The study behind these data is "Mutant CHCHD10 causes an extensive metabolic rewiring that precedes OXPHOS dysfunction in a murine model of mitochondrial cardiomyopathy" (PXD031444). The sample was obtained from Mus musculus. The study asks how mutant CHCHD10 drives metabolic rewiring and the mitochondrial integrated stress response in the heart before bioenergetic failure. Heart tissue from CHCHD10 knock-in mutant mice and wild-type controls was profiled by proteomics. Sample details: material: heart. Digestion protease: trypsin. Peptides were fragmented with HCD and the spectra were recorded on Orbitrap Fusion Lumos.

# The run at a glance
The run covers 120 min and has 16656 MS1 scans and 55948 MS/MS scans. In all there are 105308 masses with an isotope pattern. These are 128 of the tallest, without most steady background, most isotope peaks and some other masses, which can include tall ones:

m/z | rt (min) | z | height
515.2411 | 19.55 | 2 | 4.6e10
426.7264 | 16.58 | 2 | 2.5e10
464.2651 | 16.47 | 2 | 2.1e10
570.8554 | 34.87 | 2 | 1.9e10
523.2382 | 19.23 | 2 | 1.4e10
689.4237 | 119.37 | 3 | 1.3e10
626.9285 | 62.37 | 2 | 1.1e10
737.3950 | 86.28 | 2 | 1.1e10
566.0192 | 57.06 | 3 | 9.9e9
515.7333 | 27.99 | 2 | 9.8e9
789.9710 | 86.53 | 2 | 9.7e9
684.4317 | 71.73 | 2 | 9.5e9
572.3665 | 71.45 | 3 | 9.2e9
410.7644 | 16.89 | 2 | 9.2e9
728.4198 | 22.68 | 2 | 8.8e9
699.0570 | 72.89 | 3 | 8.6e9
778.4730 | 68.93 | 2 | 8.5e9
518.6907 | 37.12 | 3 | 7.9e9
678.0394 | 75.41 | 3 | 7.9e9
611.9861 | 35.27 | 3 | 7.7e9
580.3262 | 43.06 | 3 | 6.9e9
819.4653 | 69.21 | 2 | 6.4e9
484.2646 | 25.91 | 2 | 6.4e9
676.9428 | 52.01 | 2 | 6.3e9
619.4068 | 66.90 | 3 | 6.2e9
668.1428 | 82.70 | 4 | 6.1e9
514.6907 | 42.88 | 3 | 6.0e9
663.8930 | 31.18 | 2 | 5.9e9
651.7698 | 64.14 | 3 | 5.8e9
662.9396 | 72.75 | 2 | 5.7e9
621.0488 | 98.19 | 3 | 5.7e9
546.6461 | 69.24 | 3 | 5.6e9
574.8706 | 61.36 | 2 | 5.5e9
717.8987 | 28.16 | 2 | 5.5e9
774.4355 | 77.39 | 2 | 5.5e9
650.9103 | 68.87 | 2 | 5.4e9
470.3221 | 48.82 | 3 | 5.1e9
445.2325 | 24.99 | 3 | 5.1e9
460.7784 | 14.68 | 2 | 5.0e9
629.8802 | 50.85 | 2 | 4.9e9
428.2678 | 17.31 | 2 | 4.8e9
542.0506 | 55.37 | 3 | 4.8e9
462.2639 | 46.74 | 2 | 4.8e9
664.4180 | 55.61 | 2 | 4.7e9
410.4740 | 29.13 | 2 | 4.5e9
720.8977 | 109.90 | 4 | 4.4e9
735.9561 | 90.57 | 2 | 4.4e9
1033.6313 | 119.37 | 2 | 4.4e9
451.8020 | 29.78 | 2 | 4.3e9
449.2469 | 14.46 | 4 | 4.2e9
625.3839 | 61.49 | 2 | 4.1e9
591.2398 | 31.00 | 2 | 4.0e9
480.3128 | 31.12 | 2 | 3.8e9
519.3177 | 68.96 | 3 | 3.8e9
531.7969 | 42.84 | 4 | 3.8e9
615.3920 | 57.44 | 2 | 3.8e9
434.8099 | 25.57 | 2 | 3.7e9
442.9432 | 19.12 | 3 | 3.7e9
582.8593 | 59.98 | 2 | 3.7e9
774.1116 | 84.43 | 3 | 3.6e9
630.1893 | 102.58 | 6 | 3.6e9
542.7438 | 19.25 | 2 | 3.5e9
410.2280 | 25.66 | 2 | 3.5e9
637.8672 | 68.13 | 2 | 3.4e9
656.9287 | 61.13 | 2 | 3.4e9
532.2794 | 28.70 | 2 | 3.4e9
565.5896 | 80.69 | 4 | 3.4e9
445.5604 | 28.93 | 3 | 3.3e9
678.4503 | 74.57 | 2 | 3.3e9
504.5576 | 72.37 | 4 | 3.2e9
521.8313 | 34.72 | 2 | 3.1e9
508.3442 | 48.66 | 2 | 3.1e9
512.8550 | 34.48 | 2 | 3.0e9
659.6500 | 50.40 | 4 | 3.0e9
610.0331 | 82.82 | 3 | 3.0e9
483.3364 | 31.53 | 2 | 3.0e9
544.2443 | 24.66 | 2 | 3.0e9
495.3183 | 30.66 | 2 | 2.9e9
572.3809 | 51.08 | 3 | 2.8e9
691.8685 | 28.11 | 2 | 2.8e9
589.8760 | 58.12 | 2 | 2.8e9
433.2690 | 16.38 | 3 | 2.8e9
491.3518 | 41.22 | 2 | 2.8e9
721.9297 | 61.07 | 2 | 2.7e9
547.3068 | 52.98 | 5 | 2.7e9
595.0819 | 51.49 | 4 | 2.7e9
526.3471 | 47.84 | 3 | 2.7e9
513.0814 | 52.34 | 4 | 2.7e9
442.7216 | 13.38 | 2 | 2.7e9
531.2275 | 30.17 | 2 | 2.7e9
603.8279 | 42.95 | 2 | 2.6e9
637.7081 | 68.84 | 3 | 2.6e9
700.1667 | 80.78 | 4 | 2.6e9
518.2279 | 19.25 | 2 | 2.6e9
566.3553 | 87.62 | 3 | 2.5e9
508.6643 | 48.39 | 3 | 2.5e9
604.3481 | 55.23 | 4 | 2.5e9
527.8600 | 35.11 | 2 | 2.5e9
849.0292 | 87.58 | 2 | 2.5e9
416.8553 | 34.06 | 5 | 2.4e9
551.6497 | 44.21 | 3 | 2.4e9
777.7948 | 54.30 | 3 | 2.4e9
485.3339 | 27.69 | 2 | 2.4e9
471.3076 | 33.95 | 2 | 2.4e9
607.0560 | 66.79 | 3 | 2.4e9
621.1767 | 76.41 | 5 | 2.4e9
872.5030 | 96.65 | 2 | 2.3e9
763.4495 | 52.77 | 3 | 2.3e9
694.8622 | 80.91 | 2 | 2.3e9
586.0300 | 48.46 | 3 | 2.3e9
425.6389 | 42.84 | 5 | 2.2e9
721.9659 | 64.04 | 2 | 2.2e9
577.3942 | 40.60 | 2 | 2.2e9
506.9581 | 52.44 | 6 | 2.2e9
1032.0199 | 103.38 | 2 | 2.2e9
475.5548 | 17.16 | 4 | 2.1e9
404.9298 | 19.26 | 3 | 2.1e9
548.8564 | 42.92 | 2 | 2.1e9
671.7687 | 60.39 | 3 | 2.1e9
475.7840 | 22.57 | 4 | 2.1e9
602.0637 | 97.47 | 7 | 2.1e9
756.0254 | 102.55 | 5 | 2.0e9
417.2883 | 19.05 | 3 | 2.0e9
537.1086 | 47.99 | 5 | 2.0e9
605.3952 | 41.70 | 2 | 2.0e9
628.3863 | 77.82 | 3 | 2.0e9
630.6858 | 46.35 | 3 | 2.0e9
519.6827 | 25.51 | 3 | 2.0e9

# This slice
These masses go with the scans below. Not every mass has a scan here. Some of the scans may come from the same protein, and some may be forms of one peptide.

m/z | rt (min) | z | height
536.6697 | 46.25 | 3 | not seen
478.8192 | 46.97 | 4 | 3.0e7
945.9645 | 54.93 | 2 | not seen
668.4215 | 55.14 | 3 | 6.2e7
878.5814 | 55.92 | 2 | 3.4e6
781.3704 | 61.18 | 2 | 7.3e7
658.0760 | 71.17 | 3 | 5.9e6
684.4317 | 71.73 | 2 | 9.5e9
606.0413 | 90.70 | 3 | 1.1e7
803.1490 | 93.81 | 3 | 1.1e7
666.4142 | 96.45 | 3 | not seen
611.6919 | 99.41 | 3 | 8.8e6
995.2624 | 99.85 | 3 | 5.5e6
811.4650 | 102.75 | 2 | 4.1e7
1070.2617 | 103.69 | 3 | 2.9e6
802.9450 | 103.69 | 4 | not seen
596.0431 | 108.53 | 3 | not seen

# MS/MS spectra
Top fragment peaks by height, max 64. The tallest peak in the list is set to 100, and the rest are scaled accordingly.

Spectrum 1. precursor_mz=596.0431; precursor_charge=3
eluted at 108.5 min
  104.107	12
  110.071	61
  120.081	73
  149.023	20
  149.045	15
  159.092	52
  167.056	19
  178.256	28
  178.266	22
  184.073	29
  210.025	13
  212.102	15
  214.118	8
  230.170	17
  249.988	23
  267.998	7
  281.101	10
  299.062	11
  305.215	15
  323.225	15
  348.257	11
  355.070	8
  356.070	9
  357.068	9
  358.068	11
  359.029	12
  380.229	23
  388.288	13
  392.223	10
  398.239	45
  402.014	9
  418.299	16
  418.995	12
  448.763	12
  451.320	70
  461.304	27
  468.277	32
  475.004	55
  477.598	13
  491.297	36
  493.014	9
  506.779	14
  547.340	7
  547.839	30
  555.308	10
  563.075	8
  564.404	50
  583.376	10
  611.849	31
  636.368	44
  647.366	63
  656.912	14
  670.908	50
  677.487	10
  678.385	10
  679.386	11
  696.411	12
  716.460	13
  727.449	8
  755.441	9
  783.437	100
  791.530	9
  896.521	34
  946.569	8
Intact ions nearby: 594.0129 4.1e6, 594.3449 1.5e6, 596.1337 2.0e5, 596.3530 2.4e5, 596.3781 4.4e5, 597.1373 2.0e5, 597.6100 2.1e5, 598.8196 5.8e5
Peak assignments: y1 = 451.32 | y2 = 564.40 | y3 = 677.49 | y4 = 791.53 | b1 = 468.28 | b3 = 636.37 | b4 = 783.44 | b5 = 896.52 | a4 = 755.44 | immonium F = 120.08 | cleaved tag = 305.22
Match: (tmtpro)-YPAFIVNLIK(tmtpro)
Est. probability: 99%
From: Large ribosomal subunit protein bL20m (Mrpl20, Q9CQL4)

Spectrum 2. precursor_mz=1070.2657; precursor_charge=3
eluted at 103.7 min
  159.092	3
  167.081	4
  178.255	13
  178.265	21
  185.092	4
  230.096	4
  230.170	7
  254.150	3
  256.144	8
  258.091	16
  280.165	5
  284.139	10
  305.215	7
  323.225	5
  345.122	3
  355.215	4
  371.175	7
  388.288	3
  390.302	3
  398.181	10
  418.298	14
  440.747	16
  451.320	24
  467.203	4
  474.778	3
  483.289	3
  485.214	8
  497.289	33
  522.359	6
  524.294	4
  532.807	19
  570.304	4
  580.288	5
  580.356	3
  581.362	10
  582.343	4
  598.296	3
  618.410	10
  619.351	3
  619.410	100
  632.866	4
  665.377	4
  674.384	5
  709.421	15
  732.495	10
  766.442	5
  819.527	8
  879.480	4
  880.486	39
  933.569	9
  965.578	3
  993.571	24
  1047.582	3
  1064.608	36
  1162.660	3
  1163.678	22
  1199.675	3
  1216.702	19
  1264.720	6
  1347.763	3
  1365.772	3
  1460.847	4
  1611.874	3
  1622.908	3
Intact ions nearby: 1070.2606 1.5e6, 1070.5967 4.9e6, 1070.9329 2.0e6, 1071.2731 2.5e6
Peak assignments: y1 = 451.32 | y2 = 522.36 | y3 = 619.41 | y4 = 732.50 | y5 = 819.53 | y6 = 933.57 | y8 = 1216.70 | b1 = 418.30 | b2 = 581.36 | b3 = 709.42 | b4 = 766.44 | b5 = 880.49 | b6 = 993.57 | b7 = 1064.61 | b8 = 1163.68 | b9 = 1264.72 | b10 = 1365.77 | b13 = 1622.91 | y8-NH3 = 1199.68 | b7-NH3 = 1047.58 | b10-H2O = 1347.76 | b11-H2O = 1460.85 | a1 = 390.30 | a6 = 965.58 | internal SP-H2O = 167.08 | internal SP = 185.09 | internal PC(cam)-CO = 230.10 | internal PW-CO = 256.14 | internal PC(cam) = 258.09 | internal PW = 284.14 | internal SPC(cam) = 345.12 | internal PC(cam)L = 371.18 | internal PWN = 398.18 | internal PWNS = 485.21 | internal PWNSL = 598.30 | immonium W = 159.09 | cleaved tag = 305.22
Match: (tmtpro)-LYQGNLAVTTLGSPC(cam)LPWNSLPAK(tmtpro)
Est. probability: 99%
From: Prothrombin (F2, P19221)

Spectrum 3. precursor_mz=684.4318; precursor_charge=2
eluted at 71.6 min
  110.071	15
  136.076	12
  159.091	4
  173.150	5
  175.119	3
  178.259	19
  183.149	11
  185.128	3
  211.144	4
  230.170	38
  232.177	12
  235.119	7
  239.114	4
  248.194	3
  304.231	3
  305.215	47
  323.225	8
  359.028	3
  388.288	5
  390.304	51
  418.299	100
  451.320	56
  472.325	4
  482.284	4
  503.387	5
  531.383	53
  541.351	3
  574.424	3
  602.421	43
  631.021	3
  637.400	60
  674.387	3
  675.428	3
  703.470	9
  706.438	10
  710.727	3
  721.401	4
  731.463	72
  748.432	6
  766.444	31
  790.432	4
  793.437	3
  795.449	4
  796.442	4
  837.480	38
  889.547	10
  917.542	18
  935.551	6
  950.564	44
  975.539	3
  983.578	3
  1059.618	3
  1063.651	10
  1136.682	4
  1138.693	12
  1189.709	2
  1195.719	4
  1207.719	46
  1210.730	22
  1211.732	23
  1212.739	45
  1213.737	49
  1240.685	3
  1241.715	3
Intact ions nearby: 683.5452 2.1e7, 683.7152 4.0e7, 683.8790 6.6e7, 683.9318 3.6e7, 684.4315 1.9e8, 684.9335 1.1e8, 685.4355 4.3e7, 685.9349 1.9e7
Peak assignments: -
Match: no peptide assigned

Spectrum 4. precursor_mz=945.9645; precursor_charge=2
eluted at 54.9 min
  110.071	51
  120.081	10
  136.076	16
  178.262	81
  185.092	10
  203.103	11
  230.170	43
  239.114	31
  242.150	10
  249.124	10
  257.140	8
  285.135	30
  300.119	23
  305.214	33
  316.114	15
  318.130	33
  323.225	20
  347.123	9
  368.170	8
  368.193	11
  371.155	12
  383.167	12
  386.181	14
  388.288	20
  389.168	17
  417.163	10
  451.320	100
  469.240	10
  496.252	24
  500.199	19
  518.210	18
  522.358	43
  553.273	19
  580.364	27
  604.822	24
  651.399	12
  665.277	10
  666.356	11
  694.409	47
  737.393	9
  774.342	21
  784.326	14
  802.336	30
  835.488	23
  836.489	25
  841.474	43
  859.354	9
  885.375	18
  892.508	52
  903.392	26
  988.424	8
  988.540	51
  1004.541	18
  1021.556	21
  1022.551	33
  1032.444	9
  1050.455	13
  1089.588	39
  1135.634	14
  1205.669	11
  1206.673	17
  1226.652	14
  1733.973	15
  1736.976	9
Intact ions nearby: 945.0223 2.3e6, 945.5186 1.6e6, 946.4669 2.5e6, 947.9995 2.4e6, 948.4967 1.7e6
Peak assignments: y1 = 451.32 | y2 = 580.36 | y3 = 694.41 | y4 = 841.47 | y5 = 988.54 | y6 = 1089.59 | y7 = 1226.65 | b2 = 203.10 | b3 = 318.13 | b4 = 389.17 | b5 = 518.21 | b6 = 665.28 | b7 = 802.34 | b8 = 903.39 | b9 = 1050.46 | y7-H2O++ = 604.82 | b2-H2O = 185.09 | b3-H2O = 300.12 | b4-H2O = 371.16 | b5-H2O = 500.20 | b7-H2O = 784.33 | b8-H2O = 885.38 | b9-H2O = 1032.44 | a7 = 774.34 | internal HT = 239.11 | internal TF = 249.12 | internal FH-CO = 257.14 | internal FH = 285.14 | internal DAE = 316.11 | internal FHT-H2O = 368.17 | internal FHT = 386.18 | internal TDAE = 417.16 | immonium H = 110.07 | immonium F = 120.08 | cleaved tag = 305.21
Match: TTDAEFHTFFNEK(tmtpro)
Est. probability: 99%
From: Prothrombin (F2, P19221)

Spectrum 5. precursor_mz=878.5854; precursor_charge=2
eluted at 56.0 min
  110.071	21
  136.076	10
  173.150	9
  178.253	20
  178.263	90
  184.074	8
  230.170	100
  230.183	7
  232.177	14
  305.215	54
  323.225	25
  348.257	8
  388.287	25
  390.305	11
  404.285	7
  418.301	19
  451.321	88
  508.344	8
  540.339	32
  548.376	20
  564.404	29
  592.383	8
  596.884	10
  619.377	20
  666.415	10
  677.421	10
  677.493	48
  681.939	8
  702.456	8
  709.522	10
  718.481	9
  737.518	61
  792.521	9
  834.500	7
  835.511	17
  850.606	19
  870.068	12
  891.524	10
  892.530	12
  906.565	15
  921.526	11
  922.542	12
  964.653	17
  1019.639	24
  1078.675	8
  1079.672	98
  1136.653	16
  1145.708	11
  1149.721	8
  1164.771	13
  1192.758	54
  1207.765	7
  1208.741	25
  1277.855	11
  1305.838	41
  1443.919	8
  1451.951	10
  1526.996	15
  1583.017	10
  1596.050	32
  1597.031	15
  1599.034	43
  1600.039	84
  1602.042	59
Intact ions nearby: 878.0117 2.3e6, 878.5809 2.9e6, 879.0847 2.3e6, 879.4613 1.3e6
Peak assignments: y1 = 451.32 | y2 = 564.40 | y3 = 677.49 | y4 = 792.52 | y5 = 906.57 | y6 = 1019.64 | b1 = 737.52 | b2 = 850.61 | b3 = 964.65 | b4 = 1079.67 | b4++ = 540.34 | b5 = 1192.76 | b5++ = 596.88 | b6 = 1305.84 | a1 = 709.52 | a6 = 1277.86 | prec-NH3++ = 870.07 | cleaved tag = 305.22
Match: (tmtpro)-K(tmtpro)LNDLIK(tmtpro)
Est. probability: 90%
From: EH domain-containing protein 1 (Ehd1, Q9WVK4) (or a close relative)
Another precursor seems to contribute: (tmtpro)-LGGSPFGPAGTGK(tmtpro) [z=2] - y2 = 508.34 | b4 = 619.38 | y4 = 666.42 | y6 = 834.50 | y7 = 891.52

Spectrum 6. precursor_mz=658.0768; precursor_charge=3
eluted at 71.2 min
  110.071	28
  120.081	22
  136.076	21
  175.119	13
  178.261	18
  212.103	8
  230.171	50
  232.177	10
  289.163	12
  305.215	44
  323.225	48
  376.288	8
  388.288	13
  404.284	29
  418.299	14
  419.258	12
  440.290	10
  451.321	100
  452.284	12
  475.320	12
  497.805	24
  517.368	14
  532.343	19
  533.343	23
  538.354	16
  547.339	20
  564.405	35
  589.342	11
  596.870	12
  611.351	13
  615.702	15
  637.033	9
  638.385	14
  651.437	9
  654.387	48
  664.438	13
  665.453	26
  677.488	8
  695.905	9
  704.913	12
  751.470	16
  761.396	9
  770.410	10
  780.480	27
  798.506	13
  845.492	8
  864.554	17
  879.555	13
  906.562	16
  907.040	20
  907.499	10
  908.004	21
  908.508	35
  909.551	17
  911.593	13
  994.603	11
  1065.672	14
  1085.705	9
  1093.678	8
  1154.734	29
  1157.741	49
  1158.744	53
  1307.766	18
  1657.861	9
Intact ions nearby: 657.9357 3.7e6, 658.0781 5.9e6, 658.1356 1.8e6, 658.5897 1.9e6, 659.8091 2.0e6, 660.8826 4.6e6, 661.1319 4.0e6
Peak assignments: y1 = 451.32 | y2 = 564.41 | y3 = 665.45 | y4 = 780.48 | y5 = 879.56 | b6 = 994.60 | b6++ = 497.81 | b7 = 1093.68 | b7++ = 547.34 | b8++ = 596.87 | b9 = 1307.77 | b9++ = 654.39 | b10++ = 704.91 | b10-H2O++ = 695.91 | a7 = 1065.67 | immonium Y = 136.08 | cleaved tag = 305.22
Match: (tmtpro)-RLGYISVVDTLK(tmtpro)
Est. probability: 98%
From: Ankyrin-2 (Ank2, Q8C8R3) (or a close relative)

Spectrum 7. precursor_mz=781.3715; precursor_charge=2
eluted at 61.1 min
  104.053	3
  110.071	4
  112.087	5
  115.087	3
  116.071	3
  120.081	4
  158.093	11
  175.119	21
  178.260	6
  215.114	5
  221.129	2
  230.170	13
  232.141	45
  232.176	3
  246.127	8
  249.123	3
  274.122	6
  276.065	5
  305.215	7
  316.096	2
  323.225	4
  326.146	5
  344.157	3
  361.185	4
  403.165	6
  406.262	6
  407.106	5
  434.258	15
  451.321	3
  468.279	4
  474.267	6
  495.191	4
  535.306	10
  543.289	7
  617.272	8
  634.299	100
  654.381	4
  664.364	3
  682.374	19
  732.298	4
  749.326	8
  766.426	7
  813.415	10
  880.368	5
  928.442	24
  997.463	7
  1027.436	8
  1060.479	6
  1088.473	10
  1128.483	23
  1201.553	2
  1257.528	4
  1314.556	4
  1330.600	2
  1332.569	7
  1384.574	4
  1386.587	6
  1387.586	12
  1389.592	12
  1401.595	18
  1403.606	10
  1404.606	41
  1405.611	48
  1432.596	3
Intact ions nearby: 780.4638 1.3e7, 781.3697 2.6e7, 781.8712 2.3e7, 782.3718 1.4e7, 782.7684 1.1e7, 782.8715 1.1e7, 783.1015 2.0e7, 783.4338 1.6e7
Peak assignments: y1 = 175.12 | y2 = 232.14 | y3 = 361.19 | y4 = 474.27 | y5 = 634.30 | y6 = 749.33 | y7 = 880.37 | y8 = 1027.44 | y9 = 1128.48 | b1 = 434.26 | b2 = 535.31 | b3 = 682.37 | b4 = 813.42 | b5 = 928.44 | b6 = 1088.47 | b7 = 1201.55 | b8 = 1330.60 | y1-NH3 = 158.09 | y2-NH3 = 215.11 | y3-NH3 = 344.16 | y5-NH3 = 617.27 | y6-NH3 = 732.30 | b3-H2O = 664.36 | a1 = 406.26 | a3 = 654.38 | a6 = 1060.48 | internal TF-CO = 221.13 | internal C(cam)L-CO = 246.13 | internal TF = 249.12 | internal C(cam)L = 274.12 | internal DC(cam) = 276.07 | internal C(cam)LE = 403.17 | internal MDC(cam) = 407.11 | internal TFMD = 495.19 | immonium M = 104.05 | immonium R-NH3 = 112.09 | immonium F = 120.08 | cleaved tag = 305.22
Match: (tmtpro)-ETFMDC(cam)LEGR
Est. probability: 99%
From: Prothrombin (F2, P19221)

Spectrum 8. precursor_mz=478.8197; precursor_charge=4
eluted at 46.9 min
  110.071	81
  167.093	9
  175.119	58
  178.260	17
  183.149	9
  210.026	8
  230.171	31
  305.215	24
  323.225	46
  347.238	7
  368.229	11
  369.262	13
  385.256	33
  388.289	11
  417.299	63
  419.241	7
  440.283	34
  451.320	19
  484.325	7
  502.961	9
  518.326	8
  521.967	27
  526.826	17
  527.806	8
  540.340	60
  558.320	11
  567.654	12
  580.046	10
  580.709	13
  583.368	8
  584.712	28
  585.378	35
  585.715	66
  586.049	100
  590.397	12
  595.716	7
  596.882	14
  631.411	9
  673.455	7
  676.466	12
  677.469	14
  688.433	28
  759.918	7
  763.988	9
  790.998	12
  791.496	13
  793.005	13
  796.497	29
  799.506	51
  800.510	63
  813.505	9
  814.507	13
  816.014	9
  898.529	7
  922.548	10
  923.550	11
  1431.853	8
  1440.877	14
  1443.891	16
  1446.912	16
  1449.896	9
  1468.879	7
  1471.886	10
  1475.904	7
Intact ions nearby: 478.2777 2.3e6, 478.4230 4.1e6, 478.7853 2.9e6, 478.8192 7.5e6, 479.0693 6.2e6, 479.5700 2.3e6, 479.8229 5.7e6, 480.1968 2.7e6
Peak assignments: y1 = 175.12 | y4++ = 417.30 | b1++ = 369.26 | b4++ = 540.34 | b5++ = 596.88 | y2-NH3 = 590.40 | cleaved tag = 305.22
Match: (tmtpro)-K(tmtpro)LNDLIK(tmtpro)R
Est. probability: 95%
From: EH domain-containing protein 1 (Ehd1, Q9WVK4) (or a close relative)

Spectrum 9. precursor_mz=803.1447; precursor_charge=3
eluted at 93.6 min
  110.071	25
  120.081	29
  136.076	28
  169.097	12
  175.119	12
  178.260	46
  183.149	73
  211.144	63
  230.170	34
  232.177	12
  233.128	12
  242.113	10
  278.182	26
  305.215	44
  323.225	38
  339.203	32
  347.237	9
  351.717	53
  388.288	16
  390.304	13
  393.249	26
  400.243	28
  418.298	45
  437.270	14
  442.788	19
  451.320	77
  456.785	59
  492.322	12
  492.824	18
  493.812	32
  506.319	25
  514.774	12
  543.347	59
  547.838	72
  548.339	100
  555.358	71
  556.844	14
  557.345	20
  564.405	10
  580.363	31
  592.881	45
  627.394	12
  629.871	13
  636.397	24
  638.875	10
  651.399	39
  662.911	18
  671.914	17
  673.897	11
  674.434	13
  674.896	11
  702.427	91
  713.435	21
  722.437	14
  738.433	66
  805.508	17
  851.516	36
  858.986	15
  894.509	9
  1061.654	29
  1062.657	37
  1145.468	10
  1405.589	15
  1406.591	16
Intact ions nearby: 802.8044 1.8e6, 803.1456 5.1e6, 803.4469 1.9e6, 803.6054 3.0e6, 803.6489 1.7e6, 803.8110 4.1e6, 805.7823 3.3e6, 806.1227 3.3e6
Peak assignments: y1 = 451.32 | y2 = 580.36 | y3 = 651.40 | y4 = 738.43 | y5 = 851.52 | y7 = 1061.65 | b1 = 418.30 | b2 = 555.36 | b2++ = 278.18 | b3 = 702.43 | b3++ = 351.72 | b4++ = 400.24 | b5++ = 456.79 | b6++ = 506.32 | b7++ = 556.84 | b9++ = 673.90 | b7-H2O++ = 547.84 | a1 = 390.30 | a3 = 674.43 | internal AP = 169.10 | internal PL-CO = 183.15 | internal PL = 211.14 | immonium H = 110.07 | immonium F = 120.08 | immonium Y = 136.08 | cleaved tag = 305.22 | y7 13C = 1062.66
Match: (tmtpro)-IHFPLVTYAPIISAEK(tmtpro)
Est. probability: 99%
From: Tubulin alpha-8 chain (Tuba8, Q9JJZ2)

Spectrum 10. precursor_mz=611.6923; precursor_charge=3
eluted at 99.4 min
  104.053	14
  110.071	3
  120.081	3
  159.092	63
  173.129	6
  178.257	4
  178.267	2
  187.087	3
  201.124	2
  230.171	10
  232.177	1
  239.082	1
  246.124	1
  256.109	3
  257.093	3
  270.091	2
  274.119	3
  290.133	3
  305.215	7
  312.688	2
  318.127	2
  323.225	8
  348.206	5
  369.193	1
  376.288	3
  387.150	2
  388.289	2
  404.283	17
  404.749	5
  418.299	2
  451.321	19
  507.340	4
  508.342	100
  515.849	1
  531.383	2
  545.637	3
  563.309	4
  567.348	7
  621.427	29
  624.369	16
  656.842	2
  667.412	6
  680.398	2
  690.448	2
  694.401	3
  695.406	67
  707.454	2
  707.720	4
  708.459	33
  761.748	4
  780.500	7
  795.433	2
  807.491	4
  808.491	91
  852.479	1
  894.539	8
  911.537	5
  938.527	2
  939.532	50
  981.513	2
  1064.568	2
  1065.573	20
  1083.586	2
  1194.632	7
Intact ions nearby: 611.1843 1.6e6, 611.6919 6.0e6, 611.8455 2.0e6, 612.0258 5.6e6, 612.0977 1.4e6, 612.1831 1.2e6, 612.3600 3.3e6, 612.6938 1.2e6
Peak assignments: y1 = 451.32 | y2 = 508.34 | y3 = 621.43 | y4 = 708.46 | y5 = 894.54 | b1 = 404.28 | b2 = 567.35 | b3 = 624.37 | b4 = 695.41 | b5 = 808.49 | b6 = 939.53 | y4-H2O = 690.45 | b8-H2O = 1194.63 | a1 = 376.29 | a4 = 667.41 | a5 = 780.50 | a6 = 911.54 | internal SL-CO = 173.13 | internal SL = 201.12 | internal WS-CO = 246.12 | internal WS-H2O = 256.11 | internal WS = 274.12 | internal MW-CO = 290.13 | internal MW = 318.13 | immonium M = 104.05 | immonium W = 159.09 | cleaved tag = 305.22
Match: (tmtpro)-VYGALMWSLGK(tmtpro)
Est. probability: 99%
From: EH domain-containing protein 1 (Ehd1, Q9WVK4) (or a close relative)

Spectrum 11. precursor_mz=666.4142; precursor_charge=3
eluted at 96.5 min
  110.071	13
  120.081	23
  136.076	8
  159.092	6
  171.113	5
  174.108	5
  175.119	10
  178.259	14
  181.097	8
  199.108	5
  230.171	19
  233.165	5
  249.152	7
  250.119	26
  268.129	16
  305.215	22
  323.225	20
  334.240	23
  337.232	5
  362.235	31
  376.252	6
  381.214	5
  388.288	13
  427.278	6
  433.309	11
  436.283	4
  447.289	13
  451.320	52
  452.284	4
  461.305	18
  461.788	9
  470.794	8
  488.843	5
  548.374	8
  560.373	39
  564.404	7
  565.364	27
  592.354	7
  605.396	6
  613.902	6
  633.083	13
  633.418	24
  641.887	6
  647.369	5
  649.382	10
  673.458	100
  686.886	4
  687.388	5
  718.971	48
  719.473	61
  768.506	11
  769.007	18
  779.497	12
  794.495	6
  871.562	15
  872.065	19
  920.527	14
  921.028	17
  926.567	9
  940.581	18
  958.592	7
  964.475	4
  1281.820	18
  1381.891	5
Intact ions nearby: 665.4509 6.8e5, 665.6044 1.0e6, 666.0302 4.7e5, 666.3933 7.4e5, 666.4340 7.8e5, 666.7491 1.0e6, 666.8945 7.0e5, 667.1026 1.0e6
Peak assignments: y1 = 451.32 | y2 = 565.36 | y4 = 779.50 | y5 = 926.57 | b1 = 376.25 | b2 = 447.29 | b3 = 560.37 | b4 = 673.46 | b6 = 871.56 | b7 = 958.59 | y1-H2O = 433.31 | y3-NH3 = 649.38 | b7-H2O = 940.58 | immonium F = 120.08 | cleaved tag = 305.22
Match: (tmtpro)-AAILPTSIFLTNK(tmtpro)
Est. probability: 99%
From: Protein arginine N-methyltransferase 5 (Prmt5, A0A0R4J049)

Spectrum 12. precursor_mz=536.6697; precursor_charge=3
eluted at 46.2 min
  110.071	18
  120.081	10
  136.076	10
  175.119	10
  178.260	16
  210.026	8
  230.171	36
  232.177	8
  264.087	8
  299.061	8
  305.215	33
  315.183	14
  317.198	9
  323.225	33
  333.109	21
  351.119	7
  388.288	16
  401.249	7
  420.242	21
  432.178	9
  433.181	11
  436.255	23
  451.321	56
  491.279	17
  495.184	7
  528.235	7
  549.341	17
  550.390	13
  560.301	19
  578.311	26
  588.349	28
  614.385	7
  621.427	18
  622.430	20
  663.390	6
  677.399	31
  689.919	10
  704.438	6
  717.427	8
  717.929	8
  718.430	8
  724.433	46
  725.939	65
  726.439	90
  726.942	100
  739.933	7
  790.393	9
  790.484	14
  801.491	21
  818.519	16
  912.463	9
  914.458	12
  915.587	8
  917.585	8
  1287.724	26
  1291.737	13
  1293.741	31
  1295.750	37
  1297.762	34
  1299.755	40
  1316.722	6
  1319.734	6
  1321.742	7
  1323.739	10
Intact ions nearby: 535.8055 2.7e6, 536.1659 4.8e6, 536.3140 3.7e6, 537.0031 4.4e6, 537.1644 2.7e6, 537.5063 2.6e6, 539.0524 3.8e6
Peak assignments: y1 = 451.32 | y4 = 818.52 | b1 = 436.26 | b2 = 549.34 | b3 = 677.40 | b4 = 790.48 | y3-NH3 = 704.44 | y4-NH3 = 801.49 | y4-NH3++ = 401.25 | cleaved tag = 305.22
Match: (tmtpro)-MLQIPNRK(tmtpro)
Est. probability: 99%
From: Large ribosomal subunit protein bL17m (Mrpl17, Q9D8P4)

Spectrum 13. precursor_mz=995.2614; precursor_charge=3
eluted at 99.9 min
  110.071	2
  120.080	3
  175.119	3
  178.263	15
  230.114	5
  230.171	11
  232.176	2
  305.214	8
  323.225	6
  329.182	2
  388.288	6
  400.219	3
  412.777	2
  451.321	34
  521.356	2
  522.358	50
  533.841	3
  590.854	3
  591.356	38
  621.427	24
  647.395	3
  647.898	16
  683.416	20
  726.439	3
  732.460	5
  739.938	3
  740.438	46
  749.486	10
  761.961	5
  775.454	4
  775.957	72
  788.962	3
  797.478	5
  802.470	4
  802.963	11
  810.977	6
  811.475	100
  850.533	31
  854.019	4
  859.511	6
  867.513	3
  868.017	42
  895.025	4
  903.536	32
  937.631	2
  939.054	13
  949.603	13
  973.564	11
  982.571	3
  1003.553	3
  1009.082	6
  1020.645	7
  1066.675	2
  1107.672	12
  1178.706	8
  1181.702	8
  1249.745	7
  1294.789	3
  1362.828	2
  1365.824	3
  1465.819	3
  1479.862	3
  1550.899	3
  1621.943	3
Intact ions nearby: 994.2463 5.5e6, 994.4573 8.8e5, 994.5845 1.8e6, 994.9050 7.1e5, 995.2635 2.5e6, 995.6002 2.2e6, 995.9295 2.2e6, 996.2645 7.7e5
Peak assignments: y1 = 451.32 | y2 = 522.36 | y3 = 621.43 | y4 = 749.49 | y5 = 850.53 | y6 = 949.60 | y7 = 1020.65 | y8 = 1107.67 | y9 = 1178.71 | y10 = 1249.75 | y11 = 1362.83 | b2++ = 412.78 | b3 = 937.63 | b4 = 1066.68 | b4++ = 533.84 | b5 = 1181.70 | b5++ = 591.36 | b6 = 1294.79 | b6++ = 647.90 | b7 = 1365.82 | b7++ = 683.42 | b8 = 1479.86 | b8++ = 740.44 | b9 = 1550.90 | b9++ = 775.96 | b10 = 1621.94 | b10++ = 811.48 | b11++ = 868.02 | b12++ = 903.54 | b13++ = 939.05 | b14++ = 982.57 | y4-NH3 = 732.46 | b10-H2O++ = 802.47 | b10-NH3++ = 802.96 | b11-NH3++ = 859.51 | b12-NH3++ = 895.03 | b14-H2O++ = 973.56 | b15-H2O++ = 1009.08 | internal TQ = 230.11 | internal VTQ = 329.18 | internal AVTQ = 400.22 | cleaved tag = 305.21
Match: (tmtpro)-SK(tmtpro)LEDIANAALAASAVTQVAK(tmtpro)
Est. probability: 99%
From: Sec1 family domain-containing protein 1 (Scfd1, Q8BRF7)

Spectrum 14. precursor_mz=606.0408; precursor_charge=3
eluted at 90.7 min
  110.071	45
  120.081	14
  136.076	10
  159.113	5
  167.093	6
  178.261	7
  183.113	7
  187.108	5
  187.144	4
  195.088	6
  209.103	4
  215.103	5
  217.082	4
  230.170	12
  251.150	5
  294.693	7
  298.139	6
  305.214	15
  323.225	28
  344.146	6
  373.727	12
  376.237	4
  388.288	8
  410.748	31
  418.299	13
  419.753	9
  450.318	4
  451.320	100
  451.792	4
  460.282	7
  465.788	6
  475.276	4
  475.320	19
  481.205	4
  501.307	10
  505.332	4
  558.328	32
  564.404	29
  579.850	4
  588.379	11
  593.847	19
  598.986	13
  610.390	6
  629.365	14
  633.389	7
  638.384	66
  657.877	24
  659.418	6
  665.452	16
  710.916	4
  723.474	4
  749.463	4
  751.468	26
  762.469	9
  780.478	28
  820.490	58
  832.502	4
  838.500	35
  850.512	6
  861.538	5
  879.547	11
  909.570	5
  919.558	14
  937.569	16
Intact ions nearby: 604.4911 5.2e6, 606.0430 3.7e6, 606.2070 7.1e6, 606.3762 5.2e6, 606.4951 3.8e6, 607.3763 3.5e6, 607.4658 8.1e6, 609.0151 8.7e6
Compared with scan 6, this peptide measures about 156.11 Da lighter. Recurring here: that scan's y1, y2, y3, y4 and y5. Moved by the same mass: that scan's b6 to 838.50 (b5 here), b7 to 937.57 (b6 here).
Peak assignments: y1 = 451.32 | y2 = 564.40 | y3 = 665.45 | y4 = 780.48 | y5 = 879.55 | b1 = 418.30 | b2 = 475.32 | b3 = 638.38 | b4 = 751.47 | b5 = 838.50 | b6 = 937.57 | y4-H2O = 762.47 | y5-H2O = 861.54 | b5-H2O = 820.49 | b6-H2O = 919.56 | a3 = 610.39 | a4 = 723.47 | a6 = 909.57 | internal SV-CO = 159.11 | internal SV = 187.11 | internal VD = 215.10 | internal DT = 217.08 | immonium Y = 136.08 | cleaved tag = 305.21
Match: (tmtpro)-LGYISVVDTLK(tmtpro)
Est. probability: 99%
From: Ankyrin-2 (Ank2, Q8C8R3) (or a close relative)

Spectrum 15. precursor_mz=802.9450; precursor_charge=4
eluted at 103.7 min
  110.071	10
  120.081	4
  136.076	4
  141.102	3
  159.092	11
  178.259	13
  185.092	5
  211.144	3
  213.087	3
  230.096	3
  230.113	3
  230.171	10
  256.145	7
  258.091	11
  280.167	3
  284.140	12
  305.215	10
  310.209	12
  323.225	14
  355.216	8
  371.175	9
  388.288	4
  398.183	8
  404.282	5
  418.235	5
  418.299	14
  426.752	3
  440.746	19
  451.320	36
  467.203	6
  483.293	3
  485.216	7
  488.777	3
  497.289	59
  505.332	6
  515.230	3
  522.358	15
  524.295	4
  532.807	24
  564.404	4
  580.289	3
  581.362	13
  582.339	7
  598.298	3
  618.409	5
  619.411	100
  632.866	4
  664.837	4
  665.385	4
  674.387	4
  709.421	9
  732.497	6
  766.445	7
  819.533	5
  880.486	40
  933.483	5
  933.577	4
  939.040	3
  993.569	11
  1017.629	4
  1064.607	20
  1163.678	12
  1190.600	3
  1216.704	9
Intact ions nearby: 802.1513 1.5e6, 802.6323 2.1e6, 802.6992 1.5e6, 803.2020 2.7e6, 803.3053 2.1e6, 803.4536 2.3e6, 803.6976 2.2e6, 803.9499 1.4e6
The same neutral mass as scan 2, in a different charge state and at about the same time. The peaks in common include that scan's b8, y1, y2, y3, y4, y5, y6 and y8.
Peak assignments: y1 = 451.32 | y2 = 522.36 | y3 = 619.41 | y3++ = 310.21 | y4 = 732.50 | y5 = 819.53 | y6 = 933.58 | y8 = 1216.70 | b1 = 418.30 | b2 = 581.36 | b3 = 709.42 | b4 = 766.45 | b5 = 880.49 | b6 = 993.57 | b7 = 1064.61 | b8 = 1163.68 | y2-NH3 = 505.33 | internal SP = 185.09 | internal LP = 211.14 | internal PC(cam)-CO = 230.10 | internal PW-CO = 256.15 | internal PC(cam) = 258.09 | internal PW = 284.14 | internal PC(cam)L = 371.18 | internal PWN = 398.18 | internal PWNS = 485.22 | internal PWNSL = 598.30 | immonium Y = 136.08 | immonium W = 159.09 | cleaved tag = 305.22
Match: (tmtpro)-LYQGNLAVTTLGSPC(cam)LPWNSLPAK(tmtpro)
Est. probability: 99%
From: Prothrombin (F2, P19221)

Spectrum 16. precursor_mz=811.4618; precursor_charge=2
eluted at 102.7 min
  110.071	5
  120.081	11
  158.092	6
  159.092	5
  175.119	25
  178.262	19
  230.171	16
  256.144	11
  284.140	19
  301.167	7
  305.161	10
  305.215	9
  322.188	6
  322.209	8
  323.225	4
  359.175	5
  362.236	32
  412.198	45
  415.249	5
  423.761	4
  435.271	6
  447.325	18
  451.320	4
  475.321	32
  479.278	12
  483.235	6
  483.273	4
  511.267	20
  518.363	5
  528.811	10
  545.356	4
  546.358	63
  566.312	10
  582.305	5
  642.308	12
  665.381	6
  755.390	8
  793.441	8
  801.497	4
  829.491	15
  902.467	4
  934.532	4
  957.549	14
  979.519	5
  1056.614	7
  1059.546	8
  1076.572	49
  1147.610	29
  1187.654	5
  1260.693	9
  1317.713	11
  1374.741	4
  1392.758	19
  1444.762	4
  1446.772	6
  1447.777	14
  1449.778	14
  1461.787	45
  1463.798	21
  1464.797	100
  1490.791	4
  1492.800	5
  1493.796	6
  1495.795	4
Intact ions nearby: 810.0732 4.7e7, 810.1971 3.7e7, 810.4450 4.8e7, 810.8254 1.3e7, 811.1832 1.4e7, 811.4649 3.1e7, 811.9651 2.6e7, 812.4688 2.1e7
Peak assignments: y1 = 175.12 | y2 = 322.19 | y3 = 435.27 | y4 = 566.31 | y5 = 665.38 | y6 = 793.44 | y7 = 979.52 | y8 = 1076.57 | y9 = 1147.61 | y10 = 1260.69 | b1 = 362.24 | b2 = 475.32 | b3 = 546.36 | b5 = 829.49 | b6 = 957.55 | b7 = 1056.61 | b8 = 1187.65 | y1-NH3 = 158.09 | y2-NH3 = 305.16 | y8-NH3 = 1059.55 | a2 = 447.33 | a3 = 518.36 | a5 = 801.50 | internal PW-CO = 256.14 | internal PW = 284.14 | internal QVM = 359.18 | internal PWQ = 412.20 | internal APWQ = 483.24 | internal PWQV = 511.27 | internal PWQVM = 642.31 | internal PWQVML = 755.39 | immonium F = 120.08 | immonium W = 159.09 | cleaved tag = 305.22
Match: (tmtpro)-GIAPWQVMLFR
Est. probability: 99%
From: Prothrombin (F2, P19221)

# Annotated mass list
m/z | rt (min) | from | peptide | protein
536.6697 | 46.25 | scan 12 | (tmtpro)-MLQIPNRK(tmtpro) | Mrpl17
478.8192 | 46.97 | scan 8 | (tmtpro)-K(tmtpro)LNDLIK(tmtpro)R | Ehd1 (or a close relative)
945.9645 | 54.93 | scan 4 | TTDAEFHTFFNEK(tmtpro) | F2
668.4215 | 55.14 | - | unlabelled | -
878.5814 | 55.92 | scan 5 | (tmtpro)-K(tmtpro)LNDLIK(tmtpro) | Ehd1 (or a close relative)
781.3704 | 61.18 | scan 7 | (tmtpro)-ETFMDC(cam)LEGR | F2
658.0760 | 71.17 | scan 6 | (tmtpro)-RLGYISVVDTLK(tmtpro) | Ank2 (or a close relative)
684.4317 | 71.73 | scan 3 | unlabelled | -
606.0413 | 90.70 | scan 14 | (tmtpro)-LGYISVVDTLK(tmtpro) | Ank2 (or a close relative)
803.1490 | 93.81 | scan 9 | (tmtpro)-IHFPLVTYAPIISAEK(tmtpro) | Tuba8
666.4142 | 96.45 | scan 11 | (tmtpro)-AAILPTSIFLTNK(tmtpro) | Prmt5
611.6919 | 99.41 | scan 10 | (tmtpro)-VYGALMWSLGK(tmtpro) | Ehd1 (or a close relative)
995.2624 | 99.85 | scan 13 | (tmtpro)-SK(tmtpro)LEDIANAALAASAVTQVAK(tmtpro) | Scfd1
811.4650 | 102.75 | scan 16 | (tmtpro)-GIAPWQVMLFR | F2
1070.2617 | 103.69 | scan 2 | (tmtpro)-LYQGNLAVTTLGSPC(cam)LPWNSLPAK(tmtpro) | F2
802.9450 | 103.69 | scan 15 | (tmtpro)-LYQGNLAVTTLGSPC(cam)LPWNSLPAK(tmtpro) | F2
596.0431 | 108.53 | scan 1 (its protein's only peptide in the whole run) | (tmtpro)-YPAFIVNLIK(tmtpro) | Mrpl20 (rests on one peptide)

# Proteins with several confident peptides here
- Scans 2, 4, 7, 15 and 16: 4 peptides of Prothrombin (F2, P19221). These scans cover residues 99-108, 222-245, 312-324 and 370-380 of its 618 residues.
- Scans 5, 8 and 10: 3 peptides of EH domain-containing protein 1 (Ehd1, Q9WVK4). These scans cover residues 232-242 and 293-300 of its 534 residues. Each could also come from a close relative.
- Scans 6 and 14: 2 peptides of Ankyrin-2 (Ank2, Q8C8R3). These scans cover residues 803-814 of its 3898 residues. Each could also come from a close relative.